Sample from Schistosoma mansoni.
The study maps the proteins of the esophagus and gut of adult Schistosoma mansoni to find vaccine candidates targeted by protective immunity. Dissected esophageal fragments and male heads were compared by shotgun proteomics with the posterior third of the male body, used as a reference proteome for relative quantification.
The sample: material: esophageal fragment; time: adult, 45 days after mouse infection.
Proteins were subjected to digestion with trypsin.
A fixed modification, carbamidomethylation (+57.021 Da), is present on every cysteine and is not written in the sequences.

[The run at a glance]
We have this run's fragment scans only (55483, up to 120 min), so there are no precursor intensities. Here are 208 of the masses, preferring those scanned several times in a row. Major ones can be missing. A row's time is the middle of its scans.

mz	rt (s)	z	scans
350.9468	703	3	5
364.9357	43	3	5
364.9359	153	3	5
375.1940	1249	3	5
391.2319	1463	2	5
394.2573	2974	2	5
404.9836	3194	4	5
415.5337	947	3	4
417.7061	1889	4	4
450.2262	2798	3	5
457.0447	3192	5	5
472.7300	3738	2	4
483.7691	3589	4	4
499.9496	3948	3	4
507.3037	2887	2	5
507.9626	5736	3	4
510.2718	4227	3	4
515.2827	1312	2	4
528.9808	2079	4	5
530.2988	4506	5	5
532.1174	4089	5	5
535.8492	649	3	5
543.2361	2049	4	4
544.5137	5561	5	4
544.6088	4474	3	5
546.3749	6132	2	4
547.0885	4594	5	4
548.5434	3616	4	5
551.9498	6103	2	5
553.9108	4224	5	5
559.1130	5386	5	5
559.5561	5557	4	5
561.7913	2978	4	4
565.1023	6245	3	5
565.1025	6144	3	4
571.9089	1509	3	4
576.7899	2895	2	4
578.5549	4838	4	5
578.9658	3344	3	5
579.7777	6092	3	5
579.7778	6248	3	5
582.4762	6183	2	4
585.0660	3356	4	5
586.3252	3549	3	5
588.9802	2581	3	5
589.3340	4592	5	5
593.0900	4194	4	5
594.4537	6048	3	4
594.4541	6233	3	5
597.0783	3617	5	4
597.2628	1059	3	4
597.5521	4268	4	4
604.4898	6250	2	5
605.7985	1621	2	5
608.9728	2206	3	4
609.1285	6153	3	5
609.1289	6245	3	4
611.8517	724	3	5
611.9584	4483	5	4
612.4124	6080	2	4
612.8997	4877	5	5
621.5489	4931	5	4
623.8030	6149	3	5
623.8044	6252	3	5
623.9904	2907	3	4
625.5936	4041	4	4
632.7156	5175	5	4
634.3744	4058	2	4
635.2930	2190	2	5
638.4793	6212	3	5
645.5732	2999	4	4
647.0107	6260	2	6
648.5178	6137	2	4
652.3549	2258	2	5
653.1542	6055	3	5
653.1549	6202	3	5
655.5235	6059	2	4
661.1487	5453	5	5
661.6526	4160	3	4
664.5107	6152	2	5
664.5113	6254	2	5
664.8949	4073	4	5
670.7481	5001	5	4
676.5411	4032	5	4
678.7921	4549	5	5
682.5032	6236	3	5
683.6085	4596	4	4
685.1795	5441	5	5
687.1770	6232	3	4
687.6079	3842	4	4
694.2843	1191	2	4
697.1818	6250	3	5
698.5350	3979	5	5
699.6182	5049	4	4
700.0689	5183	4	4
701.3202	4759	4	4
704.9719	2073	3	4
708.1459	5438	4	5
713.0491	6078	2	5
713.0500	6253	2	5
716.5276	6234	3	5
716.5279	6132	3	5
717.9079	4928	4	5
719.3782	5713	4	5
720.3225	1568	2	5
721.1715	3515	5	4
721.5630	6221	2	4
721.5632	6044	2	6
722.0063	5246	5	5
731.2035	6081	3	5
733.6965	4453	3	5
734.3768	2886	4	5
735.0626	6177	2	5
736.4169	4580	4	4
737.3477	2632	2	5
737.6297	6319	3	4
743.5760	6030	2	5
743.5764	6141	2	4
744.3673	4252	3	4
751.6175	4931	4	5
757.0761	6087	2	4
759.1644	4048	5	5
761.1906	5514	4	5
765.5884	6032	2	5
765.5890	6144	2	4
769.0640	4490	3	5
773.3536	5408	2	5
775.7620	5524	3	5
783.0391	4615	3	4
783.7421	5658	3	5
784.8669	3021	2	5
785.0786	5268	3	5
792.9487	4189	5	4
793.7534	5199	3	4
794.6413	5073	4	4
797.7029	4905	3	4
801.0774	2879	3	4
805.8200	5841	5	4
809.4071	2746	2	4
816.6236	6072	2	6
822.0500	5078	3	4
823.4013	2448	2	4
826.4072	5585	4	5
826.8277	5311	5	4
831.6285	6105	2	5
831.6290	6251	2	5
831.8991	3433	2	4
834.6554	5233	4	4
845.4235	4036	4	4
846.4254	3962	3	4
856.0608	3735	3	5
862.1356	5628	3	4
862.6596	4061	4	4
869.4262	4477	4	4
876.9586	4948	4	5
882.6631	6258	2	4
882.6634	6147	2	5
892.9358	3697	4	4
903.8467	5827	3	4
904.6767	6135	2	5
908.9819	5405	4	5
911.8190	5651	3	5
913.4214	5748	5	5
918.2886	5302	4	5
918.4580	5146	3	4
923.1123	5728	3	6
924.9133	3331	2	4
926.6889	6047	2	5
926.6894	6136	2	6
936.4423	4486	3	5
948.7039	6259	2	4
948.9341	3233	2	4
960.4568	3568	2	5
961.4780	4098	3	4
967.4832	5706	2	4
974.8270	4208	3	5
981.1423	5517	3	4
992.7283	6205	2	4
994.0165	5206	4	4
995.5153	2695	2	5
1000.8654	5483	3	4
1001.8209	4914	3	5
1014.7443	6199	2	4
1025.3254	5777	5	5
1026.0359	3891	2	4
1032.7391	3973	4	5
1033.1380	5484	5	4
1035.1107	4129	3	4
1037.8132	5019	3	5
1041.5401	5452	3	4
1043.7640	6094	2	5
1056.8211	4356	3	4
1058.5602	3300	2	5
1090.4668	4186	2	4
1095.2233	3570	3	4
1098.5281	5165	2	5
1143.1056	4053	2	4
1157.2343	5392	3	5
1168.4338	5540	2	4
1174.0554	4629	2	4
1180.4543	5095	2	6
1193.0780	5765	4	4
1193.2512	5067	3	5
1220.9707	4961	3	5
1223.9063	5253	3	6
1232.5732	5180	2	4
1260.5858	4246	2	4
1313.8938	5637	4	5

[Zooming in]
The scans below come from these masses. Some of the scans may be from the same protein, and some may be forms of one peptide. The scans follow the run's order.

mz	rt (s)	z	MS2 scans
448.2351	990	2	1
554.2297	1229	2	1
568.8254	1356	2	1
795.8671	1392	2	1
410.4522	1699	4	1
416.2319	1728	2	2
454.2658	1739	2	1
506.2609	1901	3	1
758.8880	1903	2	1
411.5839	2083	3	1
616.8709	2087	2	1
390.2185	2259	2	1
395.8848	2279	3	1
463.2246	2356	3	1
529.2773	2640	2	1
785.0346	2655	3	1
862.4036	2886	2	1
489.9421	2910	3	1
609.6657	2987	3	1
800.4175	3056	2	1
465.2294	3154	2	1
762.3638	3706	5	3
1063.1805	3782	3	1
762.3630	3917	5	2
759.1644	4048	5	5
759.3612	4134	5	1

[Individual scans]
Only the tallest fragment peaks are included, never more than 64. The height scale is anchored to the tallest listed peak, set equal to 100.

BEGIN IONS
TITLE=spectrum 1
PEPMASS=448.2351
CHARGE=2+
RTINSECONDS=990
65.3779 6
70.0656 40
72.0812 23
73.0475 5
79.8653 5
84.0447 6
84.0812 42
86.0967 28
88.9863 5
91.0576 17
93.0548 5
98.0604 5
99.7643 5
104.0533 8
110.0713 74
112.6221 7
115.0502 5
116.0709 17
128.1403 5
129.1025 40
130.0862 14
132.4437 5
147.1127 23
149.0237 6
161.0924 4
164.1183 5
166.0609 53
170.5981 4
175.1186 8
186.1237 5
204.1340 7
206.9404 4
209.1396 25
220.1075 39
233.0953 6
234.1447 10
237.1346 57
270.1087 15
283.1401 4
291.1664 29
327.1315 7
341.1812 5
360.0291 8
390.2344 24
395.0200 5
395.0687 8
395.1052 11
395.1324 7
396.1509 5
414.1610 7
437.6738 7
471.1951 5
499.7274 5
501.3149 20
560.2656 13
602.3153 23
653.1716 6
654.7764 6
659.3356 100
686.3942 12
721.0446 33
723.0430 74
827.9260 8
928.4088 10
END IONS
Peaks accounted for: 70.0656 is imm(P); 72.0812 is imm(V); 84.0812 is imm(K-NH3); 110.0713 is imm(H); 129.1025 is y1-H2O; 130.0862 is y1-NH3; 147.1127 is y1; 186.1237 is y2-H2O; 204.1340 is y2; 209.1396 is a2; 237.1346 is b2; 270.1087 is internal-GPD; 291.1664 is y3; 390.2344 is y4; 602.3153 is y6; 659.3356 is y7
Best candidate: VHGPDVSGK - 0.99

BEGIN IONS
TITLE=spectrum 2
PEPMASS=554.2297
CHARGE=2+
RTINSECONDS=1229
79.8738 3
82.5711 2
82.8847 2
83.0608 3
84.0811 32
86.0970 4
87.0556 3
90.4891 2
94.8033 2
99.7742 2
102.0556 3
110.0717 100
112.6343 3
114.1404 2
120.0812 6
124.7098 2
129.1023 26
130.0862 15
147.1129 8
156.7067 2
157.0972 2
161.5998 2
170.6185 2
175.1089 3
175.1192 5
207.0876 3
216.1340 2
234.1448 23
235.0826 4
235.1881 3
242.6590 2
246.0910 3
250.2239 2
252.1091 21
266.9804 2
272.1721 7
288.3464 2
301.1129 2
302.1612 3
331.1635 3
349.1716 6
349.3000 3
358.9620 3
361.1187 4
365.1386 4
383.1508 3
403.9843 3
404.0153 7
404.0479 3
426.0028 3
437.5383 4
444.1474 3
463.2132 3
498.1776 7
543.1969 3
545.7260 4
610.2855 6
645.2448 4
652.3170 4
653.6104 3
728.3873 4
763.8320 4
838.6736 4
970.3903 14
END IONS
Peaks accounted for: 84.0811 is imm(K-NH3); 87.0556 is imm(N); 110.0717 is imm(H); 120.0812 is imm(F); 129.1023 is y1-H2O; 130.0862 is y1-NH3; 147.1129 is y1; 216.1340 is y2-H2O; 234.1448 is y2; 235.0826 is b2-NH3; 246.0910 is internal-NM; 252.1091 is b2; 331.1635 is y3-H2O; 349.1716 is y3; 361.1187 is internal-NMD; 365.1386 is b3-H2O; 383.1508 is b3; 463.2132 is y4; 498.1776 is b4; 610.2855 is y5; 645.2448 is b5; 970.3903 is y8
Best candidate: HNMDFNDSK - 0.99

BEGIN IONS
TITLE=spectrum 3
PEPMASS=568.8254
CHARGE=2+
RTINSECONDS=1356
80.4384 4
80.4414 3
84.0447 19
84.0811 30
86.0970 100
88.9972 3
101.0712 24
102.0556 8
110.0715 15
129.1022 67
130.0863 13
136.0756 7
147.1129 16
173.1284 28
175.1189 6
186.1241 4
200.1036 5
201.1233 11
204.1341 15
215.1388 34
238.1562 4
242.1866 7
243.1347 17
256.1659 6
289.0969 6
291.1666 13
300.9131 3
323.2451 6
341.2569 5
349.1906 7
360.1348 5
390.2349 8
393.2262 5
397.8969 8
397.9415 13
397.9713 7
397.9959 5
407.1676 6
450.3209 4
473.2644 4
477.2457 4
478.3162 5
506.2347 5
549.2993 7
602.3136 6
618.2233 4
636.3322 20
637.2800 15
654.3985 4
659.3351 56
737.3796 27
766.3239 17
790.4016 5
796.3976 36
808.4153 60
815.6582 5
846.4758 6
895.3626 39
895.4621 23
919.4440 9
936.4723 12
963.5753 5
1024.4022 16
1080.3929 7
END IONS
Relative to scan 1, this peptide measures about 241.18 Da heavier. The peaks in common include that scan's y1, y2, y3, y4, y6 and y7. Shifted by that mass: that scan's b2 to 478.3162 (b4 here).
Peaks accounted for: 84.0811 is imm(K-NH3); 86.0970 is imm(L/I); 110.0715 is imm(H); 129.1022 is y1-H2O; 130.0863 is y1-NH3; 147.1129 is y1; 186.1241 is y2-H2O; 204.1341 is y2; 242.1866 is b2; 291.1666 is y3; 323.2451 is b3-H2O; 341.2569 is b3; 390.2349 is y4; 407.1676 is internal-HGPD; 450.3209 is a4; 478.3162 is b4; 602.3136 is y6; 659.3351 is y7; 796.3976 is y8; 846.4758 is b8; 895.4621 is y9
Best candidate: LKVHGPDVSGK - 0.99
Probably mixed in: SLQATSSTVSR/2 at m/z 568.80, with 175.1189 is y1; 201.1233 is b2; 549.2993 is y5; 636.3322 is y6; 737.3796 is y7; 808.4153 is y8; 936.4723 is y9

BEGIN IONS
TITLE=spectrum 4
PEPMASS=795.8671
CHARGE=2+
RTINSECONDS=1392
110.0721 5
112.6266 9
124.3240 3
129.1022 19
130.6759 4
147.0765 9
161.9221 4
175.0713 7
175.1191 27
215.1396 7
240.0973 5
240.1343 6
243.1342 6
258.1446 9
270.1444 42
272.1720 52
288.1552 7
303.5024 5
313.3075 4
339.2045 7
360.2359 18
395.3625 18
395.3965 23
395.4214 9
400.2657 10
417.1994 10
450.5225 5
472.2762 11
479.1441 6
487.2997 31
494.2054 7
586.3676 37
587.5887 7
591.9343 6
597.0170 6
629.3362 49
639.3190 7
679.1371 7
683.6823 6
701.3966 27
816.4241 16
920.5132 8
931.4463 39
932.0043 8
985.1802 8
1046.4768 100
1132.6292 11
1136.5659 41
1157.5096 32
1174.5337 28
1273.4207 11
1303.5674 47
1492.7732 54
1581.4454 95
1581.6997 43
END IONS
Peaks accounted for: 147.0765 is a2; 175.0713 is b2; 175.1191 is y1; 215.1396 is internal-LE-CO; 243.1342 is internal-LE; 270.1444 is b3-H2O; 272.1720 is y2; 288.1552 is b3; 400.2657 is y3; 417.1994 is b4; 487.2997 is y4; 586.3676 is y5; 701.3966 is y6; 816.4241 is y7; 931.4463 is y8; 1046.4768 is y9; 1157.5096 is y10-NH3; 1174.5337 is y10; 1303.5674 is y11
Best candidate: SSLEQDDDDVSKPR - 0.99

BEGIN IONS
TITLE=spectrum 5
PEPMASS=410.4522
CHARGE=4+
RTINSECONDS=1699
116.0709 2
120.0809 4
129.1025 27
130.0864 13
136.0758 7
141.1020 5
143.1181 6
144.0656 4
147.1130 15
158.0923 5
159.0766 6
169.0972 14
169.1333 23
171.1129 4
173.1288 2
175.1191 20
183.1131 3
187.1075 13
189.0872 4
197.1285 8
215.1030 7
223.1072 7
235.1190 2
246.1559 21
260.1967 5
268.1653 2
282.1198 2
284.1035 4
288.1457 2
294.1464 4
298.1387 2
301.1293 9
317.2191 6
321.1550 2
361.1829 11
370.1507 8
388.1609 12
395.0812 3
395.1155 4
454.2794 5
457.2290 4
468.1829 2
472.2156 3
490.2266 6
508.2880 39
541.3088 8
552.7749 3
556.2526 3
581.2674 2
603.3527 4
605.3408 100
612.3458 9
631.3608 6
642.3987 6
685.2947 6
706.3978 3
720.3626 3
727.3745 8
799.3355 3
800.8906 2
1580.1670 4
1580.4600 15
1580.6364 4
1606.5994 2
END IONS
Peaks accounted for: 129.1025 is y1-H2O; 130.0864 is y1-NH3; 136.0758 is imm(Y); 147.1130 is y1; 223.1072 is a2; 260.1967 is y2; 282.1198 is internal-SHG; 298.1387 is internal-PAE; 317.2191 is y3; 370.1507 is b3-H2O; 388.1609 is b3; 454.2794 is y4; 541.3088 is y5; 556.2526 is b5; 612.3458 is y6; 685.2947 is b6; 727.3745 is y7; 799.3355 is b7
Best candidate: SYHPAENLDASHGIK - 0.99

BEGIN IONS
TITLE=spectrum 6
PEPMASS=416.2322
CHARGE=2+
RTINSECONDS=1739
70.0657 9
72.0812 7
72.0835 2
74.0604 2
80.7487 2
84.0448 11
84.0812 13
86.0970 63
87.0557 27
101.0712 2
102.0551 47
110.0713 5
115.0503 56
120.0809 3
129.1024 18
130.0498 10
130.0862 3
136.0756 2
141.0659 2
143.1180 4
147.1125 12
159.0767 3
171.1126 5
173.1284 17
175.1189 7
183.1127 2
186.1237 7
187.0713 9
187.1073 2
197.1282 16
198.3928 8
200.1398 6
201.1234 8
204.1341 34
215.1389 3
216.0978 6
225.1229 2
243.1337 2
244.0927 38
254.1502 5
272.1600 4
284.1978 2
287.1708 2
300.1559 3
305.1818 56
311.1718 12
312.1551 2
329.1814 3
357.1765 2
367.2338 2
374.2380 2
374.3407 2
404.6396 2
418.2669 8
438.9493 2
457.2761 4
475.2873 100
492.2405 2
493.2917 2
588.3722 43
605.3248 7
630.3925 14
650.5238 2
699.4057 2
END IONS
Peaks accounted for: 74.0604 is imm(T); 84.0448 is imm(E-H2O); 84.0812 is imm(K-NH3); 86.0970 is imm(L/I); 87.0557 is a2; 102.0551 is imm(E); 115.0503 is b2; 129.1024 is y1-H2O; 130.0862 is y1-NH3; 141.0659 is internal-TG-H2O; 143.1180 is internal-LG-CO; 147.1125 is y1; 159.0767 is internal-TG; 171.1126 is internal-LG; 186.1237 is y2-H2O; 187.0713 is internal-GE; 187.1073 is y2-NH3; 197.1282 is internal-LT-H2O; 201.1234 is y4-NH3++; 204.1341 is y2; 215.1389 is internal-LT; 216.0978 is a3; 225.1229 is internal-EL-H2O; 243.1337 is internal-EL; 244.0927 is b3; 254.1502 is internal-GLT-H2O; 272.1600 is internal-GLT; 284.1978 is internal-LGL; 287.1708 is y3-H2O; 300.1559 is internal-GEL; 305.1818 is y3; 329.1814 is a4; 357.1765 is b4; 418.2669 is y4; 457.2761 is y5-H2O; 475.2873 is y5; 588.3722 is y6; 699.4057 is y7-H2O
Best candidate: GGELGLTGK - 0.99

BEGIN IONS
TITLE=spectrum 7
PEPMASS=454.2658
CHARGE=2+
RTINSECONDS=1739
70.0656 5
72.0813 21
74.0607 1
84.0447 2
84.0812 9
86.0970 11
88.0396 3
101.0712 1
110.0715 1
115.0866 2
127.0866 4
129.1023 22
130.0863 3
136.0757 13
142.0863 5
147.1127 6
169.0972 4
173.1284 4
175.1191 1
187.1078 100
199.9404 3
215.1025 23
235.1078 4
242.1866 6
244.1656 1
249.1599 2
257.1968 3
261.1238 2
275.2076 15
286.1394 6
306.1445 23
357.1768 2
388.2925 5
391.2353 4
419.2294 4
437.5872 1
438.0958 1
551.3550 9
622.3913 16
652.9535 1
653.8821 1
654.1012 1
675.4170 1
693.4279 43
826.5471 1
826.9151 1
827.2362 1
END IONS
Peaks accounted for: 72.0813 is imm(V); 84.0812 is imm(K-NH3); 86.0970 is imm(L/I); 88.0396 is a1; 129.1023 is y1-H2O; 130.0863 is y1-NH3; 136.0757 is imm(Y); 147.1127 is y1; 187.1078 is a2; 215.1025 is b2; 235.1078 is internal-AY; 242.1866 is internal-IK; 257.1968 is y2-H2O; 275.2076 is y2; 286.1394 is b3; 306.1445 is internal-AAY; 357.1768 is b4; 388.2925 is y3; 419.2294 is internal-AAYI; 551.3550 is y4; 622.3913 is y5; 693.4279 is y6
Best candidate: DVAAYIKK - 0.99

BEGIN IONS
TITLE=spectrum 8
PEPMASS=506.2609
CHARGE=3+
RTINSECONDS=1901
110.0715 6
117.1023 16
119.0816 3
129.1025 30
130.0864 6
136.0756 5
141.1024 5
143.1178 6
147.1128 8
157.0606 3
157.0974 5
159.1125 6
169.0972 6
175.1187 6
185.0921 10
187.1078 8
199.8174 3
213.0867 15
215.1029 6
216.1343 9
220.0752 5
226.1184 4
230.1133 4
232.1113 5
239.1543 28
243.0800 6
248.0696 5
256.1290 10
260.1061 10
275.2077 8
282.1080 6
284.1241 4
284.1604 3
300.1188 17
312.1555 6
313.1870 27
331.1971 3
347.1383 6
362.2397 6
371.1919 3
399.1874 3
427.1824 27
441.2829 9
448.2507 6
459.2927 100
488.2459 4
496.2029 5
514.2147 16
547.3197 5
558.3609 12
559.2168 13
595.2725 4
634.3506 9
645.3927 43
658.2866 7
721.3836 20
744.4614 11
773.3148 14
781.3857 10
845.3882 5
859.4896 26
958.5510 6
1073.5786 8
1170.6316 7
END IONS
Peaks accounted for: 129.1025 is y1-H2O; 130.0864 is y1-NH3; 147.1128 is y1; 157.0974 is internal-SP-CO; 159.1125 is internal-VS-CO; 169.0972 is internal-VS-H2O; 185.0921 is internal-SP; 187.1078 is internal-VS; 213.0867 is internal-PD; 215.1029 is internal-DV; 216.1343 is internal-SK; 220.0752 is internal-CS-CO; 232.1113 is a2; 248.0696 is internal-CS; 260.1061 is b2; 275.2077 is y2; 282.1080 is internal-SPD-H2O; 284.1604 is internal-SVP; 300.1188 is internal-SPD; 312.1555 is internal-PDV; 313.1870 is internal-PSK; 347.1383 is b3; 362.2397 is y3; 371.1919 is internal-SVPS; 399.1874 is internal-SPDV; 427.1824 is internal-PDVD; 441.2829 is y4-H2O; 459.2927 is y4; 558.3609 is y5; 559.2168 is b5; 645.3927 is y6; 658.2866 is b6; 744.4614 is y7; 773.3148 is b7; 859.4896 is y8; 958.5510 is y9; 1073.5786 is y10; 1170.6316 is y11
Best candidate: VCSPDVDVSVPSKK - 0.99

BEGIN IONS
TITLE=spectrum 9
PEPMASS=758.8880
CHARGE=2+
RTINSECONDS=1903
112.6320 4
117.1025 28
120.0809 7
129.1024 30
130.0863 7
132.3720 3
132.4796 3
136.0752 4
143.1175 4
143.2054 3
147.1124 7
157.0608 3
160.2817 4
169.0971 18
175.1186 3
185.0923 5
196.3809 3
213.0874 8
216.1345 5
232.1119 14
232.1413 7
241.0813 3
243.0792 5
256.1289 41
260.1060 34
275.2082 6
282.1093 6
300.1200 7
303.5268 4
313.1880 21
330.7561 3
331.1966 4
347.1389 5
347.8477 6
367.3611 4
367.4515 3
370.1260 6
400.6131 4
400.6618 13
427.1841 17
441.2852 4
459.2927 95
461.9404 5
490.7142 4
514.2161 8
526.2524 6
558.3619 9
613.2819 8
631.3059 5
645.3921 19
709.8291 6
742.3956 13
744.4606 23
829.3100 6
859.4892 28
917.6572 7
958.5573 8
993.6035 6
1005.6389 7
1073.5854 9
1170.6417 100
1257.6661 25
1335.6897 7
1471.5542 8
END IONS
The same neutral mass as scan 8, at another charge and at about the same time. Shared peaks include that scan's y4, y5, y6, y7, y8, y9, y10 and y11.
Peaks accounted for: 129.1024 is y1-H2O; 130.0863 is y1-NH3; 147.1124 is y1; 185.0923 is internal-SP; 213.0874 is internal-PD; 216.1345 is internal-SK; 232.1119 is a2; 260.1060 is b2; 275.2082 is y2; 282.1093 is internal-SPD-H2O; 300.1200 is internal-SPD; 313.1880 is internal-PSK; 347.1389 is b3; 427.1841 is internal-PDVD; 441.2852 is y4-H2O; 459.2927 is y4; 526.2524 is internal-PDVDV; 558.3619 is y5; 613.2819 is internal-PDVDVS; 645.3921 is y6; 744.4606 is y7; 859.4892 is y8; 958.5573 is y9; 1073.5854 is y10; 1170.6417 is y11; 1257.6661 is y12
Best candidate: VCSPDVDVSVPSKK - 0.99

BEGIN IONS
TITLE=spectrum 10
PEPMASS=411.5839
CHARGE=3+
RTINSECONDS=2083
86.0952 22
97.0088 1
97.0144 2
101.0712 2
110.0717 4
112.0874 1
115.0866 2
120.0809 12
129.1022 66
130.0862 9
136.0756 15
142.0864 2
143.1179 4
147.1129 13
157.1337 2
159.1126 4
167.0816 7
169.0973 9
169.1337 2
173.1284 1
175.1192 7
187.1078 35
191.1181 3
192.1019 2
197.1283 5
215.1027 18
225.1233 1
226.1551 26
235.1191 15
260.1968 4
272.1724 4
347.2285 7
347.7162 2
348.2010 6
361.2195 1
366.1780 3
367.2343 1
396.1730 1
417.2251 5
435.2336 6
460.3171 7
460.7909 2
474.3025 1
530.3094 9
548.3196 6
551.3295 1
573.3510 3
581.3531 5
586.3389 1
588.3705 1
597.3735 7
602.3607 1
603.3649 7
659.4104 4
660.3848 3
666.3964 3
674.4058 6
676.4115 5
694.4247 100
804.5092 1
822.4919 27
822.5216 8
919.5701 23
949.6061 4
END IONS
Peaks accounted for: 86.0952 is imm(L/I); 110.0717 is imm(H); 129.1022 is y1-H2O; 130.0862 is y1-NH3; 147.1129 is y1; 169.1337 is internal-VP-CO; 187.1078 is a2; 197.1283 is internal-VP; 215.1027 is b2; 226.1551 is internal-PK; 235.1191 is internal-PH; 260.1968 is y2; 347.2285 is y3; 347.7162 is y6++; 348.2010 is internal-PHI; 435.2336 is internal-PHIS; 460.3171 is y4; 548.3196 is internal-PHISI; 573.3510 is internal-PKPHI; 597.3735 is y5; 660.3848 is internal-PKPHIS; 676.4115 is y6-H2O; 694.4247 is y6; 804.5092 is y7-H2O; 822.5216 is y7; 919.5701 is y8
Best candidate: VDVPKPHISIK - 0.99

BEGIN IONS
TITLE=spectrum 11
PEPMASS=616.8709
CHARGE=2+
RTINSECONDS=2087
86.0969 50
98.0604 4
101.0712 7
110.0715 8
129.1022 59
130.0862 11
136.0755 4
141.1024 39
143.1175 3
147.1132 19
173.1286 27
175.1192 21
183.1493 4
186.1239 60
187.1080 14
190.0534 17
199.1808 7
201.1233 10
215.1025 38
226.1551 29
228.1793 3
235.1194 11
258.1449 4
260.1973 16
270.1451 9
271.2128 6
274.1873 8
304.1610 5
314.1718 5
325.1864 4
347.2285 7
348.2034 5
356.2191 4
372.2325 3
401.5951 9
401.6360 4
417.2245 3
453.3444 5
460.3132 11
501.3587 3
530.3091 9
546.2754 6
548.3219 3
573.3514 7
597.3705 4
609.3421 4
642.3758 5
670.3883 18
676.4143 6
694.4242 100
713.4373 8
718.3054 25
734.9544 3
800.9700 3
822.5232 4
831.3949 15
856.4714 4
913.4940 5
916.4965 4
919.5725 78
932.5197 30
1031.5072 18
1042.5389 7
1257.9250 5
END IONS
Same neutral mass as scan 10, at another charge and at about the same time. Recurring here: scan 10's y1, y2, y3, y4, y5, y6, y7 and y8.
Peaks accounted for: 86.0969 is imm(L/I); 110.0715 is imm(H); 129.1022 is y1-H2O; 130.0862 is y1-NH3; 147.1132 is y1; 173.1286 is internal-IS-CO; 187.1080 is a2; 201.1233 is internal-IS; 215.1025 is b2; 226.1551 is internal-PK; 235.1194 is internal-PH; 260.1973 is y2; 314.1718 is b3; 347.2285 is y3; 348.2034 is internal-PHI; 460.3132 is y4; 548.3219 is internal-PHISI; 573.3514 is internal-PKPHI; 597.3705 is y5; 676.4143 is y6-H2O; 694.4242 is y6; 822.5232 is y7; 919.5725 is y8
Best candidate: VDVPKPHISIK - 0.99

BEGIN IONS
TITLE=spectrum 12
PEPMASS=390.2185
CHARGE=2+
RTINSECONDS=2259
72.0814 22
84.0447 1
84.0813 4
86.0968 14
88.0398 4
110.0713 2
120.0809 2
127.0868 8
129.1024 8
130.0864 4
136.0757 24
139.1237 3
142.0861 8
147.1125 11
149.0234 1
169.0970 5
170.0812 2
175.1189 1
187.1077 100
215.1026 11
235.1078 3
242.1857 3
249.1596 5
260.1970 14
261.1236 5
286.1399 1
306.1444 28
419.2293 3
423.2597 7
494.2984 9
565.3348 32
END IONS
Compared with scan 7, this peptide measures about 128.09 Da lighter. The peaks in common include that scan's b2, b3 and y1. Shifted by that mass: scan 7's y3 to 260.1970 (y2 here), y4 to 423.2597 (y3 here), y5 to 494.2984 (y4 here), y6 to 565.3348 (y5 here).
Peaks accounted for: 72.0814 is imm(V); 84.0813 is imm(K-NH3); 86.0968 is imm(L/I); 88.0398 is a1; 129.1024 is y1-H2O; 130.0864 is y1-NH3; 136.0757 is imm(Y); 147.1125 is y1; 187.1077 is a2; 215.1026 is b2; 235.1078 is internal-AY; 242.1857 is y2-H2O; 260.1970 is y2; 286.1399 is b3; 306.1444 is internal-AAY; 419.2293 is internal-AAYI; 423.2597 is y3; 494.2984 is y4; 565.3348 is y5
Best candidate: DVAAYIK - 0.99

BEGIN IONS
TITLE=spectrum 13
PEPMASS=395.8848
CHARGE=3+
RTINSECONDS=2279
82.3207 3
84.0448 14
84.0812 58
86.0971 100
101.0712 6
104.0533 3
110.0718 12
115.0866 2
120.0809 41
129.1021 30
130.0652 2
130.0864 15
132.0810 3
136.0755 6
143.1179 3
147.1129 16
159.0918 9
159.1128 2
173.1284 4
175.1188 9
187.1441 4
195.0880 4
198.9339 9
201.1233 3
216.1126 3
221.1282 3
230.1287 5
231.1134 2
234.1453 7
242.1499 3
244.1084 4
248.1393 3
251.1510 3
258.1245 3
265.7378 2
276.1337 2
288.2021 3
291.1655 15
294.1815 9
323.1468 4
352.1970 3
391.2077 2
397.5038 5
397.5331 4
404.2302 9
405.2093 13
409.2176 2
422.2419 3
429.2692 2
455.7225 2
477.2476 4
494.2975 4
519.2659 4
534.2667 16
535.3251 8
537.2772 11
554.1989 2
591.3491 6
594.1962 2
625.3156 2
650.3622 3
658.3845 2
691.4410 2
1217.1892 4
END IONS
Peaks accounted for: 84.0812 is imm(K-NH3); 120.0809 is imm(F); 129.1021 is b2++; 130.0864 is y1-NH3; 147.1129 is y1; 159.0918 is imm(W); 234.1453 is y2; 291.1655 is y3; 477.2476 is y4; 534.2667 is y5
Best candidate: KKFTFGWGSK - 0.99
Probably mixed in: TIHGQIIQFK/3 at m/z 395.56, with 294.1815 is y2; 352.1970 is b3; 409.2176 is b4; 422.2419 is y3; 535.3251 is y4; 537.2772 is b5; 650.3622 is b6

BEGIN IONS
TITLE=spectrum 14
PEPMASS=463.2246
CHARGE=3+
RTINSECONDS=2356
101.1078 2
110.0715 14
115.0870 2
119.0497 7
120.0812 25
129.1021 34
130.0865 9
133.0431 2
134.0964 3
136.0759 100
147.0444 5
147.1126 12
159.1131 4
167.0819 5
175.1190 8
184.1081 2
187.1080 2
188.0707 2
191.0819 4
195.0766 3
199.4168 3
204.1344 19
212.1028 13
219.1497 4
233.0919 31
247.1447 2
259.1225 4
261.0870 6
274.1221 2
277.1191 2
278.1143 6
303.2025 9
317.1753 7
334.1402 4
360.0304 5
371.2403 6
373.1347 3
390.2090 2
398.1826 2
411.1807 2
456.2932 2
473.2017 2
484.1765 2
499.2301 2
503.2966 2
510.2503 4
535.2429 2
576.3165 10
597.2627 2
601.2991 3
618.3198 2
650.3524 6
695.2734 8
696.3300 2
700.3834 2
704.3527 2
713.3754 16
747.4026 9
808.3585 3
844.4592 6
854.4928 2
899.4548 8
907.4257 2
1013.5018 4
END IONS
Peaks accounted for: 101.1078 is imm(K); 110.0715 is imm(H); 129.1021 is y1-H2O; 130.0865 is y1-NH3; 133.0431 is imm(C(cam)); 136.0759 is imm(Y); 147.1126 is y1; 184.1081 is internal-NP-CO; 187.1080 is y2-NH3; 204.1344 is y2; 212.1028 is internal-NP; 261.0870 is b2-NH3; 274.1221 is internal-CI; 278.1143 is b2; 303.2025 is y3; 398.1826 is internal-PNW; 411.1807 is internal-HCI; 484.1765 is internal-WHC; 510.2503 is internal-HCIV; 535.2429 is internal-PNWH; 576.3165 is y5; 597.2627 is internal-WHCI; 695.2734 is internal-PNWHC; 713.3754 is y6; 808.3585 is internal-PNWHCI; 899.4548 is y7; 1013.5018 is y8
Best candidate: YNPNWHCIVGK - 0.99

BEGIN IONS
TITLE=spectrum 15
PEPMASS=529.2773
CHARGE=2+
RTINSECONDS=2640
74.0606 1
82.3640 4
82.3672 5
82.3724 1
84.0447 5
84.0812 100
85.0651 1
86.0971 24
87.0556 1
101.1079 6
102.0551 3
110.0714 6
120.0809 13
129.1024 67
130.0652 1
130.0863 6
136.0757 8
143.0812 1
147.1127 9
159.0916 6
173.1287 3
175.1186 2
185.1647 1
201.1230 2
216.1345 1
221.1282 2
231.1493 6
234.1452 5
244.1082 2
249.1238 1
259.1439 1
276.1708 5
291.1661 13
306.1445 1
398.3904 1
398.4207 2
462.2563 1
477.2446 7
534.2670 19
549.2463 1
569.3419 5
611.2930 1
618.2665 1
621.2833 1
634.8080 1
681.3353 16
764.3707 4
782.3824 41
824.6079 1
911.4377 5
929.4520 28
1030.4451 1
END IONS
Against scan 13, this peptide measures about 128.09 Da lighter. The peaks in common include that scan's y1, y2, y3, y4 and y5.
Peaks accounted for: 74.0606 is imm(T); 84.0812 is imm(K-NH3); 101.1079 is a1; 120.0809 is imm(F); 129.1024 is y1-H2O; 130.0863 is y1-NH3; 147.1127 is y1; 159.0916 is imm(W); 216.1345 is y2-H2O; 221.1282 is internal-FT-CO; 234.1452 is y2; 244.1082 is internal-GW; 249.1238 is internal-FT; 259.1439 is b2-NH3; 276.1708 is b2; 291.1661 is y3; 306.1445 is internal-TFG; 477.2446 is y4; 534.2670 is y5; 681.3353 is y6; 764.3707 is y7-H2O; 782.3824 is y7; 911.4377 is b8; 929.4520 is y8
Best candidate: KFTFGWGSK - 0.99

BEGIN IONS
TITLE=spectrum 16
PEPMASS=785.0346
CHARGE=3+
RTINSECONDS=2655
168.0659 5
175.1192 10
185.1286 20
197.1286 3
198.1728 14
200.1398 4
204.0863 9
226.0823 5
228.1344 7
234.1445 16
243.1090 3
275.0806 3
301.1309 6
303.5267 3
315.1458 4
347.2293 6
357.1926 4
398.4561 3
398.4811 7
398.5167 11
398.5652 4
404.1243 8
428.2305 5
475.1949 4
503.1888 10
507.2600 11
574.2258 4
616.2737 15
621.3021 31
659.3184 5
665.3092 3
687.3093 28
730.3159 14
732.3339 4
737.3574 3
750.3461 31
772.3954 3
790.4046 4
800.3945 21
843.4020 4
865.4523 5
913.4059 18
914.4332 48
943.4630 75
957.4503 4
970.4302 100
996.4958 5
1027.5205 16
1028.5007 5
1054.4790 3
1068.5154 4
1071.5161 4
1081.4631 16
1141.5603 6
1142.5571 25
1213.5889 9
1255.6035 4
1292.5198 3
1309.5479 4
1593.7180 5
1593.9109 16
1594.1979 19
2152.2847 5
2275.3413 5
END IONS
Peaks accounted for: 185.1286 is b2; 200.1398 is internal-IN-CO; 228.1344 is internal-IN; 234.1445 is y2; 243.1090 is internal-NQ; 275.0806 is internal-NC; 301.1309 is internal-YH; 347.2293 is y3; 404.1243 is internal-ENC; 475.1949 is internal-NCIS; 503.1888 is internal-SDYH; 507.2600 is y4; 621.3021 is y5; 659.3184 is a6; 687.3093 is b6; 732.3339 is y6-H2O; 750.3461 is y6; 772.3954 is a7; 800.3945 is b7; 913.4059 is y7; 914.4332 is b8; 970.4302 is y8; 1027.5205 is b9; 1081.4631 is y9-NH3; 1141.5603 is b10; 1255.6035 is b11; 1309.5479 is y11-NH3
Best candidate: LASDYHININNQGYENCISK - 0.99

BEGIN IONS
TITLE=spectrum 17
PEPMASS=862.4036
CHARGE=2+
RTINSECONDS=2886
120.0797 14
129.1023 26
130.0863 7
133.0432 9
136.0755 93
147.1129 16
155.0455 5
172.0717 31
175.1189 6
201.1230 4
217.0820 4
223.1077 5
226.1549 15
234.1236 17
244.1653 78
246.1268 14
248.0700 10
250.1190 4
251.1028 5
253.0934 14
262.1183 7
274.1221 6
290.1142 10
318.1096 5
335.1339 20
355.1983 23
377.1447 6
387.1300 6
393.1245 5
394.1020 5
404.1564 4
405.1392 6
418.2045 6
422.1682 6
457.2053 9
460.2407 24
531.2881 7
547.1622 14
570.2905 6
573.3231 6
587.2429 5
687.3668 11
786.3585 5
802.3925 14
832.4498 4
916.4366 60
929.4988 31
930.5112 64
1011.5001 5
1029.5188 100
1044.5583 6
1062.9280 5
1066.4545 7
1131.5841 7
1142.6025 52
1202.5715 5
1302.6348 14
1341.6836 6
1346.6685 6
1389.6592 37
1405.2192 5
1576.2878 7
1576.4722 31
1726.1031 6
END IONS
Peaks accounted for: 129.1023 is y1-H2O; 130.0863 is y1-NH3; 133.0432 is imm(C(cam)); 136.0755 is imm(Y); 147.1129 is y1; 155.0455 is b2-NH3; 172.0717 is b2; 201.1230 is internal-LS; 217.0820 is internal-SE; 223.1077 is internal-YS-CO; 226.1549 is y2-H2O; 244.1653 is y2; 246.1268 is internal-CI-CO; 248.0700 is internal-SC; 251.1028 is internal-YS; 274.1221 is internal-CI; 318.1096 is b3-NH3; 335.1339 is b3; 355.1983 is y3-H2O; 404.1564 is b4-H2O; 405.1392 is b4-NH3; 422.1682 is b4; 457.2053 is internal-LNDN; 460.2407 is y4; 573.3231 is y5; 687.3668 is y6; 802.3925 is y7; 916.4366 is y8; 1011.5001 is y9-H2O; 1029.5188 is y9; 1142.6025 is y10; 1302.6348 is y11; 1389.6592 is y12
Best candidate: GNYSCILNDNLSEPK - 0.99

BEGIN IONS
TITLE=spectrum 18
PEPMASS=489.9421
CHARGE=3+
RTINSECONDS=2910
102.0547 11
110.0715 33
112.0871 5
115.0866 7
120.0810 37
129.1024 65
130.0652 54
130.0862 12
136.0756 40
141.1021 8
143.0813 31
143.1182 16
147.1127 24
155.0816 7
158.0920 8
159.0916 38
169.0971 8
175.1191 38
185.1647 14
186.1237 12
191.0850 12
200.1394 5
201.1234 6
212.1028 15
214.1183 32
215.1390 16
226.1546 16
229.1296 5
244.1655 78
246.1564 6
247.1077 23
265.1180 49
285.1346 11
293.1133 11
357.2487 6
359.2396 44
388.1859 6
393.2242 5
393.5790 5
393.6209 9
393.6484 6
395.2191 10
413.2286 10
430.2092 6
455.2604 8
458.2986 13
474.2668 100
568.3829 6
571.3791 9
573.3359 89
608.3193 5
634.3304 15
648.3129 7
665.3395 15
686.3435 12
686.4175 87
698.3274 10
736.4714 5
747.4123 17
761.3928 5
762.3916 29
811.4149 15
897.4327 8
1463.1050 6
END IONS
Peaks accounted for: 110.0715 is imm(H); 120.0810 is imm(F); 129.1024 is y1-H2O; 130.0862 is y1-NH3; 147.1127 is y1; 159.0916 is imm(W); 226.1546 is y2-H2O; 244.1655 is y2; 357.2487 is y3; 395.2191 is b3-H2O; 413.2286 is b3; 458.2986 is y4; 571.3791 is y5; 686.3435 is b5; 897.4327 is b7
Best candidate: KFHWSPNITLPK - 0.99
Probably mixed in: EYLVDLAR/2 at m/z 489.77, with 175.1191 is y1; 246.1564 is y2; 293.1133 is b2; 359.2396 is y3; 474.2668 is y4; 573.3359 is y5; 686.4175 is y6

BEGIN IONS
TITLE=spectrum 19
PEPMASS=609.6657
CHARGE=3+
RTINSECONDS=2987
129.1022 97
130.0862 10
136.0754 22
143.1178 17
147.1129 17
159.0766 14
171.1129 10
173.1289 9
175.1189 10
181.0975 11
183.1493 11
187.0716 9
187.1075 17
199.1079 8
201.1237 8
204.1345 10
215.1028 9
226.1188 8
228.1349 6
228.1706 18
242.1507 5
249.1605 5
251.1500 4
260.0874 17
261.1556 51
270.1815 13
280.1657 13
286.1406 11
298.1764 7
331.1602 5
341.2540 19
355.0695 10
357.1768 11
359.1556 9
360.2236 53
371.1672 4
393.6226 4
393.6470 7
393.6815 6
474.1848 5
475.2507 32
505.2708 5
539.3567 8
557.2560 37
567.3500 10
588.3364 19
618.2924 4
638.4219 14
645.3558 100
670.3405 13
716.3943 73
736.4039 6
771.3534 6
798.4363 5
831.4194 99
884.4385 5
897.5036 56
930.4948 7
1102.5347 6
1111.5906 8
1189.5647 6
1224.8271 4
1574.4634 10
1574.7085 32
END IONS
Peaks accounted for: 129.1022 is y1-H2O; 130.0862 is y1-NH3; 143.1178 is internal-GL-CO; 147.1129 is y1; 159.0766 is internal-DA-CO; 171.1129 is internal-GL; 173.1289 is internal-TV-CO; 181.0975 is internal-PT-H2O; 187.0716 is internal-DA; 187.1075 is y2-NH3; 199.1079 is internal-PT; 201.1237 is internal-TV; 204.1345 is y2; 215.1028 is internal-DV; 228.1706 is b2; 242.1507 is internal-AGL; 260.0874 is internal-SGD; 261.1556 is y3; 270.1815 is b5++; 280.1657 is internal-PTV-H2O; 286.1406 is internal-VDA; 298.1764 is internal-PTV; 341.2540 is b3; 357.1768 is internal-DAGL; 359.1556 is internal-VSGD; 360.2236 is y4; 475.2507 is y5; 539.3567 is b5; 557.2560 is internal-PTVSGD; 588.3364 is y6; 638.4219 is b6; 645.3558 is y7; 716.3943 is y8; 831.4194 is y9; 897.5036 is b9; 930.4948 is y10; 1102.5347 is y12; 1111.5906 is b11; 1189.5647 is y13
Best candidate: VKLPTVSGDVDAGLDVGGK - 0.99

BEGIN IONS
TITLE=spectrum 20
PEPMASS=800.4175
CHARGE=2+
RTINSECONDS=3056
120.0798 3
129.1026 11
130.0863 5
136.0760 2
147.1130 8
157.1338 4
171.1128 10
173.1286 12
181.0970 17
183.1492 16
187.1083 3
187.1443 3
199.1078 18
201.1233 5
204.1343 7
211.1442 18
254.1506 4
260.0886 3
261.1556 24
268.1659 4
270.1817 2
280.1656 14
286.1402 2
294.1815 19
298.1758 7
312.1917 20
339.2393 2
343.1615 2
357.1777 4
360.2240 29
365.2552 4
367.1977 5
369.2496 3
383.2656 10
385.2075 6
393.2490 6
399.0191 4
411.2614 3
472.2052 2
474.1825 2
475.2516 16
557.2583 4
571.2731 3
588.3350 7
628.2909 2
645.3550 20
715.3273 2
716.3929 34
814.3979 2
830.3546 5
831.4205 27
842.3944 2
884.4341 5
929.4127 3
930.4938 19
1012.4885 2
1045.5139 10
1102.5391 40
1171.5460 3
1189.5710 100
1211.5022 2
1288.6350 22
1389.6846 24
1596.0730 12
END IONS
Relative to scan 19, the neutral mass is about 227.15 Da lighter. The peaks in common include that scan's y5, y6, y7, y8, y9, y10, y12 and y13. Shifted by that mass: that scan's b6 to 411.2614 (b4 here), b11 to 884.4341 (b9 here).
Peaks accounted for: 129.1026 is y1-H2O; 130.0863 is y1-NH3; 147.1130 is y1; 171.1128 is internal-GL; 173.1286 is internal-TV-CO; 181.0970 is internal-PT-H2O; 183.1492 is a2; 187.1083 is y2-NH3; 199.1078 is internal-PT; 201.1233 is internal-TV; 204.1343 is y2; 211.1442 is b2; 260.0886 is internal-SGD; 261.1556 is y3; 280.1656 is internal-PTV-H2O; 286.1402 is internal-VDA; 294.1815 is b3-H2O; 298.1758 is internal-PTV; 312.1917 is b3; 343.1615 is internal-VDAG; 357.1777 is internal-DAGL; 360.2240 is y4; 383.2656 is a4; 385.2075 is internal-PTVS; 393.2490 is b4-H2O; 411.2614 is b4; 475.2516 is y5; 557.2583 is internal-PTVSGD; 588.3350 is y6; 645.3550 is y7; 716.3929 is y8; 814.3979 is y9-NH3; 831.4205 is y9; 884.4341 is b9; 930.4938 is y10; 1012.4885 is b11; 1045.5139 is y11; 1102.5391 is y12; 1189.5710 is y13; 1288.6350 is y14; 1389.6846 is y15
Best candidate: LPTVSGDVDAGLDVGGK - 0.99

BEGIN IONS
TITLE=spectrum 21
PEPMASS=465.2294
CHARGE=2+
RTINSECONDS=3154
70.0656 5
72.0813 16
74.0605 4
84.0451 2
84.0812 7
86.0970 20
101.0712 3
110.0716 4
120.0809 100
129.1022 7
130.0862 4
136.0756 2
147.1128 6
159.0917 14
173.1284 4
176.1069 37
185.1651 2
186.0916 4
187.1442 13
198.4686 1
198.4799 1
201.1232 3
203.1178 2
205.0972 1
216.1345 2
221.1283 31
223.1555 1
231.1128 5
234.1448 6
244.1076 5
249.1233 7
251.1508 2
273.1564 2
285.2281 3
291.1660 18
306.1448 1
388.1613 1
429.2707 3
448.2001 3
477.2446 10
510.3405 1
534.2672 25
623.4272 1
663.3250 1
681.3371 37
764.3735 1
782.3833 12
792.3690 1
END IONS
Compared with scan 15, the neutral mass is about 128.10 Da lighter. The peaks in common include scan 15's y1, y2, y3, y4, y5, y6 and y7.
Peaks accounted for: 74.0605 is imm(T); 84.0812 is imm(K-NH3); 120.0809 is imm(F); 129.1022 is y1-H2O; 130.0862 is y1-NH3; 147.1128 is y1; 159.0917 is imm(W); 205.0972 is internal-FG; 216.1345 is y2-H2O; 221.1283 is a2; 231.1128 is b2-H2O; 234.1448 is y2; 244.1076 is internal-GW; 249.1233 is b2; 273.1564 is y3-H2O; 291.1660 is y3; 306.1448 is internal-TFG; 388.1613 is internal-GWGS; 448.2001 is internal-FGWG; 477.2446 is y4; 534.2672 is y5; 663.3250 is y6-H2O; 681.3371 is y6; 764.3735 is y7-H2O; 782.3833 is y7
Best candidate: FTFGWGSK - 0.99

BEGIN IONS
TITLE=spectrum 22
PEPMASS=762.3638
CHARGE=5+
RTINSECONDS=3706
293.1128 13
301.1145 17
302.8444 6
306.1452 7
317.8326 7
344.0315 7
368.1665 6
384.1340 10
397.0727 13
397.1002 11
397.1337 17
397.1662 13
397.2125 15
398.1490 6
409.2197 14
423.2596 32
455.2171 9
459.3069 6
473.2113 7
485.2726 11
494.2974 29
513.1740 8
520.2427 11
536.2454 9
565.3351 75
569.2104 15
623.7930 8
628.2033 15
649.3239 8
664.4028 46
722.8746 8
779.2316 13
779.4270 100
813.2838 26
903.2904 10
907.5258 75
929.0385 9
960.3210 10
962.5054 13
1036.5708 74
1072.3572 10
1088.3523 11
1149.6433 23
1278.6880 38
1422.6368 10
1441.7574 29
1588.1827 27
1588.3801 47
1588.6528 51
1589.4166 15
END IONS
Compared with scan 12, the neutral mass is about 3028.36 Da heavier. Recurring here: that scan's y3, y4 and y5.
Peaks accounted for: 293.1128 is internal-YE; 301.1145 is b3; 306.1452 is internal-AAY; 384.1340 is internal-DMH; 398.1490 is internal-MHE; 409.2197 is internal-TAVH; 423.2596 is y3; 494.2974 is y4; 513.1740 is internal-DMHE; 565.3351 is y5; 569.2104 is b5; 664.4028 is y6; 779.4270 is y7; 813.2838 is b7; 907.5258 is y8; 960.3210 is b8; 1036.5708 is y9; 1149.6433 is y10; 1278.6880 is y11; 1441.7574 is y12
Best candidate: NADMHEDM[Oxidation]QETAVHTAAAALDKYEIEKDVAAYIK - 0.90

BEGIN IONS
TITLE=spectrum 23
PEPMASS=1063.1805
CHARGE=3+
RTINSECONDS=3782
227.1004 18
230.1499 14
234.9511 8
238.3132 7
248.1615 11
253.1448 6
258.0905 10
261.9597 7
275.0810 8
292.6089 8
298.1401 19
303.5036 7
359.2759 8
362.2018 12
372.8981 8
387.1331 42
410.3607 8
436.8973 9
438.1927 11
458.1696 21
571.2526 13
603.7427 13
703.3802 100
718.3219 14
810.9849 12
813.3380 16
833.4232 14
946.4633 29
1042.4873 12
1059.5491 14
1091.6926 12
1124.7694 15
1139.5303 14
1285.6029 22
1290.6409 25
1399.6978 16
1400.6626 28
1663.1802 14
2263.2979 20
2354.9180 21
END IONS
Peaks accounted for: 230.1499 is b2; 248.1615 is y2; 362.2018 is y3; 703.3802 is y6; 946.4633 is y8; 1042.4873 is b9; 1059.5491 is y9; 1399.6978 is y12-H2O; 1400.6626 is y12-NH3
Best candidate: TKPEPNPYDLEICNVQTELNEPLMNTK - 0.90

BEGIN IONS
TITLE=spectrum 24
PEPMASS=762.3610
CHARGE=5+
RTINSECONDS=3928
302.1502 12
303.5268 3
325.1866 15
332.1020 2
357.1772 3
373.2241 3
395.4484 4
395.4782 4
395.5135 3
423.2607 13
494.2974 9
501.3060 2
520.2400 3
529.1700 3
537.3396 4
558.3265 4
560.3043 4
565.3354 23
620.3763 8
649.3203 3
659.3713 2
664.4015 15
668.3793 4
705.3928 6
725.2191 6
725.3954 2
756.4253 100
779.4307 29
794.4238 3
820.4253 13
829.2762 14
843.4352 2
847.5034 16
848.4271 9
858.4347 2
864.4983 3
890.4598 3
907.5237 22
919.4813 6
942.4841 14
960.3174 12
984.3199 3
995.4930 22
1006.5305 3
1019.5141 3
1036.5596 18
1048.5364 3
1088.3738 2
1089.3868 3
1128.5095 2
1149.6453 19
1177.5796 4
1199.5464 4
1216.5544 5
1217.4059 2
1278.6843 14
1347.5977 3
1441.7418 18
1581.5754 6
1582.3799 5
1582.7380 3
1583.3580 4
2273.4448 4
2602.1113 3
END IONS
The same precursor as scan 22, but 4 min later. A modification may sit on another residue here, which would move the fragments between the two sites. Shared peaks include that scan's y5, y6, y7, y8, y9, y10, y11 and y12.
Peaks accounted for: 357.1772 is internal-DVAA; 423.2607 is y3; 494.2974 is y4; 529.1700 is internal-DM[Oxidation]HE; 565.3354 is y5; 664.4015 is y6; 779.4307 is y7; 829.2762 is b7; 907.5237 is y8; 960.3174 is b8; 1036.5596 is y9; 1088.3738 is b9; 1089.3868 is b9 isotope; 1149.6453 is y10; 1217.4059 is b10; 1278.6843 is y11; 1441.7418 is y12
Best candidate: NADM[Oxidation]HEDMQETAVHTAAAALDKYEIEKDVAAYIK - 0.85 or other - 0.15

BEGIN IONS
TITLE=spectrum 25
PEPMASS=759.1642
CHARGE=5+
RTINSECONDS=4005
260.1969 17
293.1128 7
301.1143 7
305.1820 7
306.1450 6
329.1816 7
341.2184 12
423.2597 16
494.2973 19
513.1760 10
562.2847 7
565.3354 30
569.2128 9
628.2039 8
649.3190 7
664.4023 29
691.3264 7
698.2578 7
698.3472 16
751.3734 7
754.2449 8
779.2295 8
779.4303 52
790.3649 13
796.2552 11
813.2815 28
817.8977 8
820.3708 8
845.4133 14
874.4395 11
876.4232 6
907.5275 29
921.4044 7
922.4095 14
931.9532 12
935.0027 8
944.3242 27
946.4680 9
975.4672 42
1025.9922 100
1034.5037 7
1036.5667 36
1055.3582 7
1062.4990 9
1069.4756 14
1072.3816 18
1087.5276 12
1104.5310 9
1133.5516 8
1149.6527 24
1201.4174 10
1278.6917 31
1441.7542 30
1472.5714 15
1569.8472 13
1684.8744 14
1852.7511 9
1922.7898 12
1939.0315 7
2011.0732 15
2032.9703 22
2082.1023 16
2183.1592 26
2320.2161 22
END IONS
Compared with scan 24, this peptide measures about 15.98 Da lighter. Shared peaks include that scan's y5, y6, y7, y8, y9, y10, y11 and y12. Moved by the same mass: scan 24's b7 to 813.2815, b8 to 944.3242, b9 to 1072.3816, b10 to 1201.4174.
Peaks accounted for: 260.1969 is y2; 293.1128 is internal-YE; 301.1143 is b3; 306.1450 is internal-AAY; 423.2597 is y3; 494.2973 is y4; 513.1760 is internal-DMHE; 565.3354 is y5; 569.2128 is b5; 664.4023 is y6; 698.2578 is b6; 779.4303 is y7; 796.2552 is b7-NH3; 813.2815 is b7; 907.5275 is y8; 935.0027 is y16++; 944.3242 is b8; 1036.5667 is y9; 1055.3582 is b9-NH3; 1072.3816 is b9; 1149.6527 is y10; 1201.4174 is b10; 1278.6917 is y11; 1441.7542 is y12; 1472.5714 is b13; 1569.8472 is y13; 1684.8744 is y14; 1852.7511 is b17; 2011.0732 is y18; 2082.1023 is y19; 2183.1592 is y20; 2320.2161 is y21
Best candidate: NADMHEDMQETAVHTAAAALDKYEIEKDVAAYIK - 0.99
Probably mixed in: NLTSDLDSLRETLEEEQSAK/3 at m/z 760.04, with 305.1820 is y3; 329.1816 is b3; 562.2847 is y5; 691.3264 is y6; 820.3708 is y7; 1034.5037 is y9

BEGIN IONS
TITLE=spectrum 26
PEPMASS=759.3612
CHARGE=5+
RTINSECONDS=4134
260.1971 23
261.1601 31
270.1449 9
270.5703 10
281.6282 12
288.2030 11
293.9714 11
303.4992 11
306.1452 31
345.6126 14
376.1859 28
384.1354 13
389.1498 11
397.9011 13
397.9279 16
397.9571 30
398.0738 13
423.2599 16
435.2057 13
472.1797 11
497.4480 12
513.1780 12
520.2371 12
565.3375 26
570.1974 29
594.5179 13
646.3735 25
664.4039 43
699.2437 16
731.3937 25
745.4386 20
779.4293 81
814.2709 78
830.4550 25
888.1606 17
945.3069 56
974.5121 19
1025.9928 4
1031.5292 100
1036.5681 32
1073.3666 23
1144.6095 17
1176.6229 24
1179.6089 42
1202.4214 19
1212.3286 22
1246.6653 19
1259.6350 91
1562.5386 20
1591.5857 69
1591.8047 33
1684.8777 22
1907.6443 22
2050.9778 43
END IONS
Against scan 25, the neutral mass is about 0.99 Da heavier. Recurring here: that scan's y2, y3, y5, y6, y7, y9 and y14. Moved by the same mass: that scan's b5 to 570.1974, b6 to 699.2437, b7 to 814.2709, b8 to 945.3069, b9 to 1073.3666.
Peaks accounted for: 260.1971 is y2; 306.1452 is internal-AAY; 384.1354 is internal-DMH; 389.1498 is internal-MQE; 423.2599 is y3; 513.1780 is internal-DMHE; 565.3375 is y5; 570.1974 is b5; 664.4039 is y6; 699.2437 is b6; 779.4293 is y7; 814.2709 is b7; 945.3069 is b8; 1036.5681 is y9; 1073.3666 is b9; 1202.4214 is b10; 1684.8777 is y14
Best candidate: N[Deamidated]ADMHEDMQETAVHTAAAALDKYEIEKDVAAYIK - 0.85 or other - 0.15

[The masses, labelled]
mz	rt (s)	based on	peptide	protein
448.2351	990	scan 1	VHGPDVSGK	Neuroblast differentiation-associated protein AHNAK (A0A913KUR9)
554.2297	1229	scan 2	HNMDFNDSK	Neuroblast differentiation-associated protein AHNAK (A0A913KUR9)
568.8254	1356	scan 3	LKVHGPDVSGK	Neuroblast differentiation-associated protein AHNAK (A0A913KUR9)
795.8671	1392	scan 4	SSLEQDDDDVSKPR	Neuroblast differentiation-associated protein AHNAK (A0A913KUR9)
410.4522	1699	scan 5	SYHPAENLDASHGIK	Neuroblast differentiation-associated protein AHNAK (A0A913KUR9)
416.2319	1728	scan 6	GGELGLTGK	Neuroblast differentiation-associated protein AHNAK (A0A913KUR9)
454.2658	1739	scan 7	DVAAYIKK	Probable dynein light chain (Q94748)
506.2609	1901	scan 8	VCSPDVDVSVPSKK	Neuroblast differentiation-associated protein AHNAK (A0A913KUR9)
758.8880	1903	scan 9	VCSPDVDVSVPSKK	Neuroblast differentiation-associated protein AHNAK (A0A913KUR9)
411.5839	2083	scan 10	VDVPKPHISIK	Neuroblast differentiation-associated protein AHNAK (A0A913KUR9)
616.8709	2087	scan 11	VDVPKPHISIK	Neuroblast differentiation-associated protein AHNAK (A0A913KUR9)
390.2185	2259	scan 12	DVAAYIK	Probable dynein light chain (Q94748)
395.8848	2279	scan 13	KKFTFGWGSK	Neuroblast differentiation-associated protein AHNAK (A0A913KUR9)
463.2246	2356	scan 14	YNPNWHCIVGK	Probable dynein light chain (Q94748)
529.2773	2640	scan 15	KFTFGWGSK	Neuroblast differentiation-associated protein AHNAK (A0A913KUR9)
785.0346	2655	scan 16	LASDYHININNQGYENCISK	Neuroblast differentiation-associated protein AHNAK (A0A913KUR9)
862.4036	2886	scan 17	GNYSCILNDNLSEPK	Uncharacterized protein (G4VJ49)
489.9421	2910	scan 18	KFHWSPNITLPK	Neuroblast differentiation-associated protein AHNAK (A0A913KUR9)
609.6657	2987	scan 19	VKLPTVSGDVDAGLDVGGK	Neuroblast differentiation-associated protein AHNAK (A0A913KUR9)
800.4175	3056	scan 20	LPTVSGDVDAGLDVGGK	Neuroblast differentiation-associated protein AHNAK (A0A913KUR9)
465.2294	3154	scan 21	FTFGWGSK	Neuroblast differentiation-associated protein AHNAK (A0A913KUR9)
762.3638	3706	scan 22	NADMHEDM[Oxidation]QETAVHTAAAALDKYEIEKDVAAYIK	Probable dynein light chain (Q94748)
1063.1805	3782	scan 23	TKPEPNPYDLEICNVQTELNEPLMNTK	Neuroblast differentiation-associated protein AHNAK (A0A913KUR9)
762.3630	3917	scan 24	NADM[Oxidation]HEDMQETAVHTAAAALDKYEIEKDVAAYIK	Probable dynein light chain (Q94748)
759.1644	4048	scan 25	NADMHEDMQETAVHTAAAALDKYEIEKDVAAYIK	Probable dynein light chain (Q94748)
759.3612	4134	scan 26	N[Deamidated]ADMHEDMQETAVHTAAAALDKYEIEKDVAAYIK	Probable dynein light chain (Q94748)

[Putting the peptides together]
- Scans 1, 2, 3, 4, 5, 6, 8, 9, 10, 11, 13, 15, 16, 18, 19, 20, 21 and 23: 16 peptides of Neuroblast differentiation-associated protein AHNAK (A0A913KUR9). These scans cover residues 166-174, 211-230, 234-260, 426-448, 455-473, 493-515, 637-647, 758-766, 1044-1058 and 1376-1389 of its 1408 residues.
- Scans 7, 12, 14, 22, 24, 25 and 26: 4 peptides of Probable dynein light chain (Q94748). These scans cover residues 10-44 and 50-60 of its 89 residues.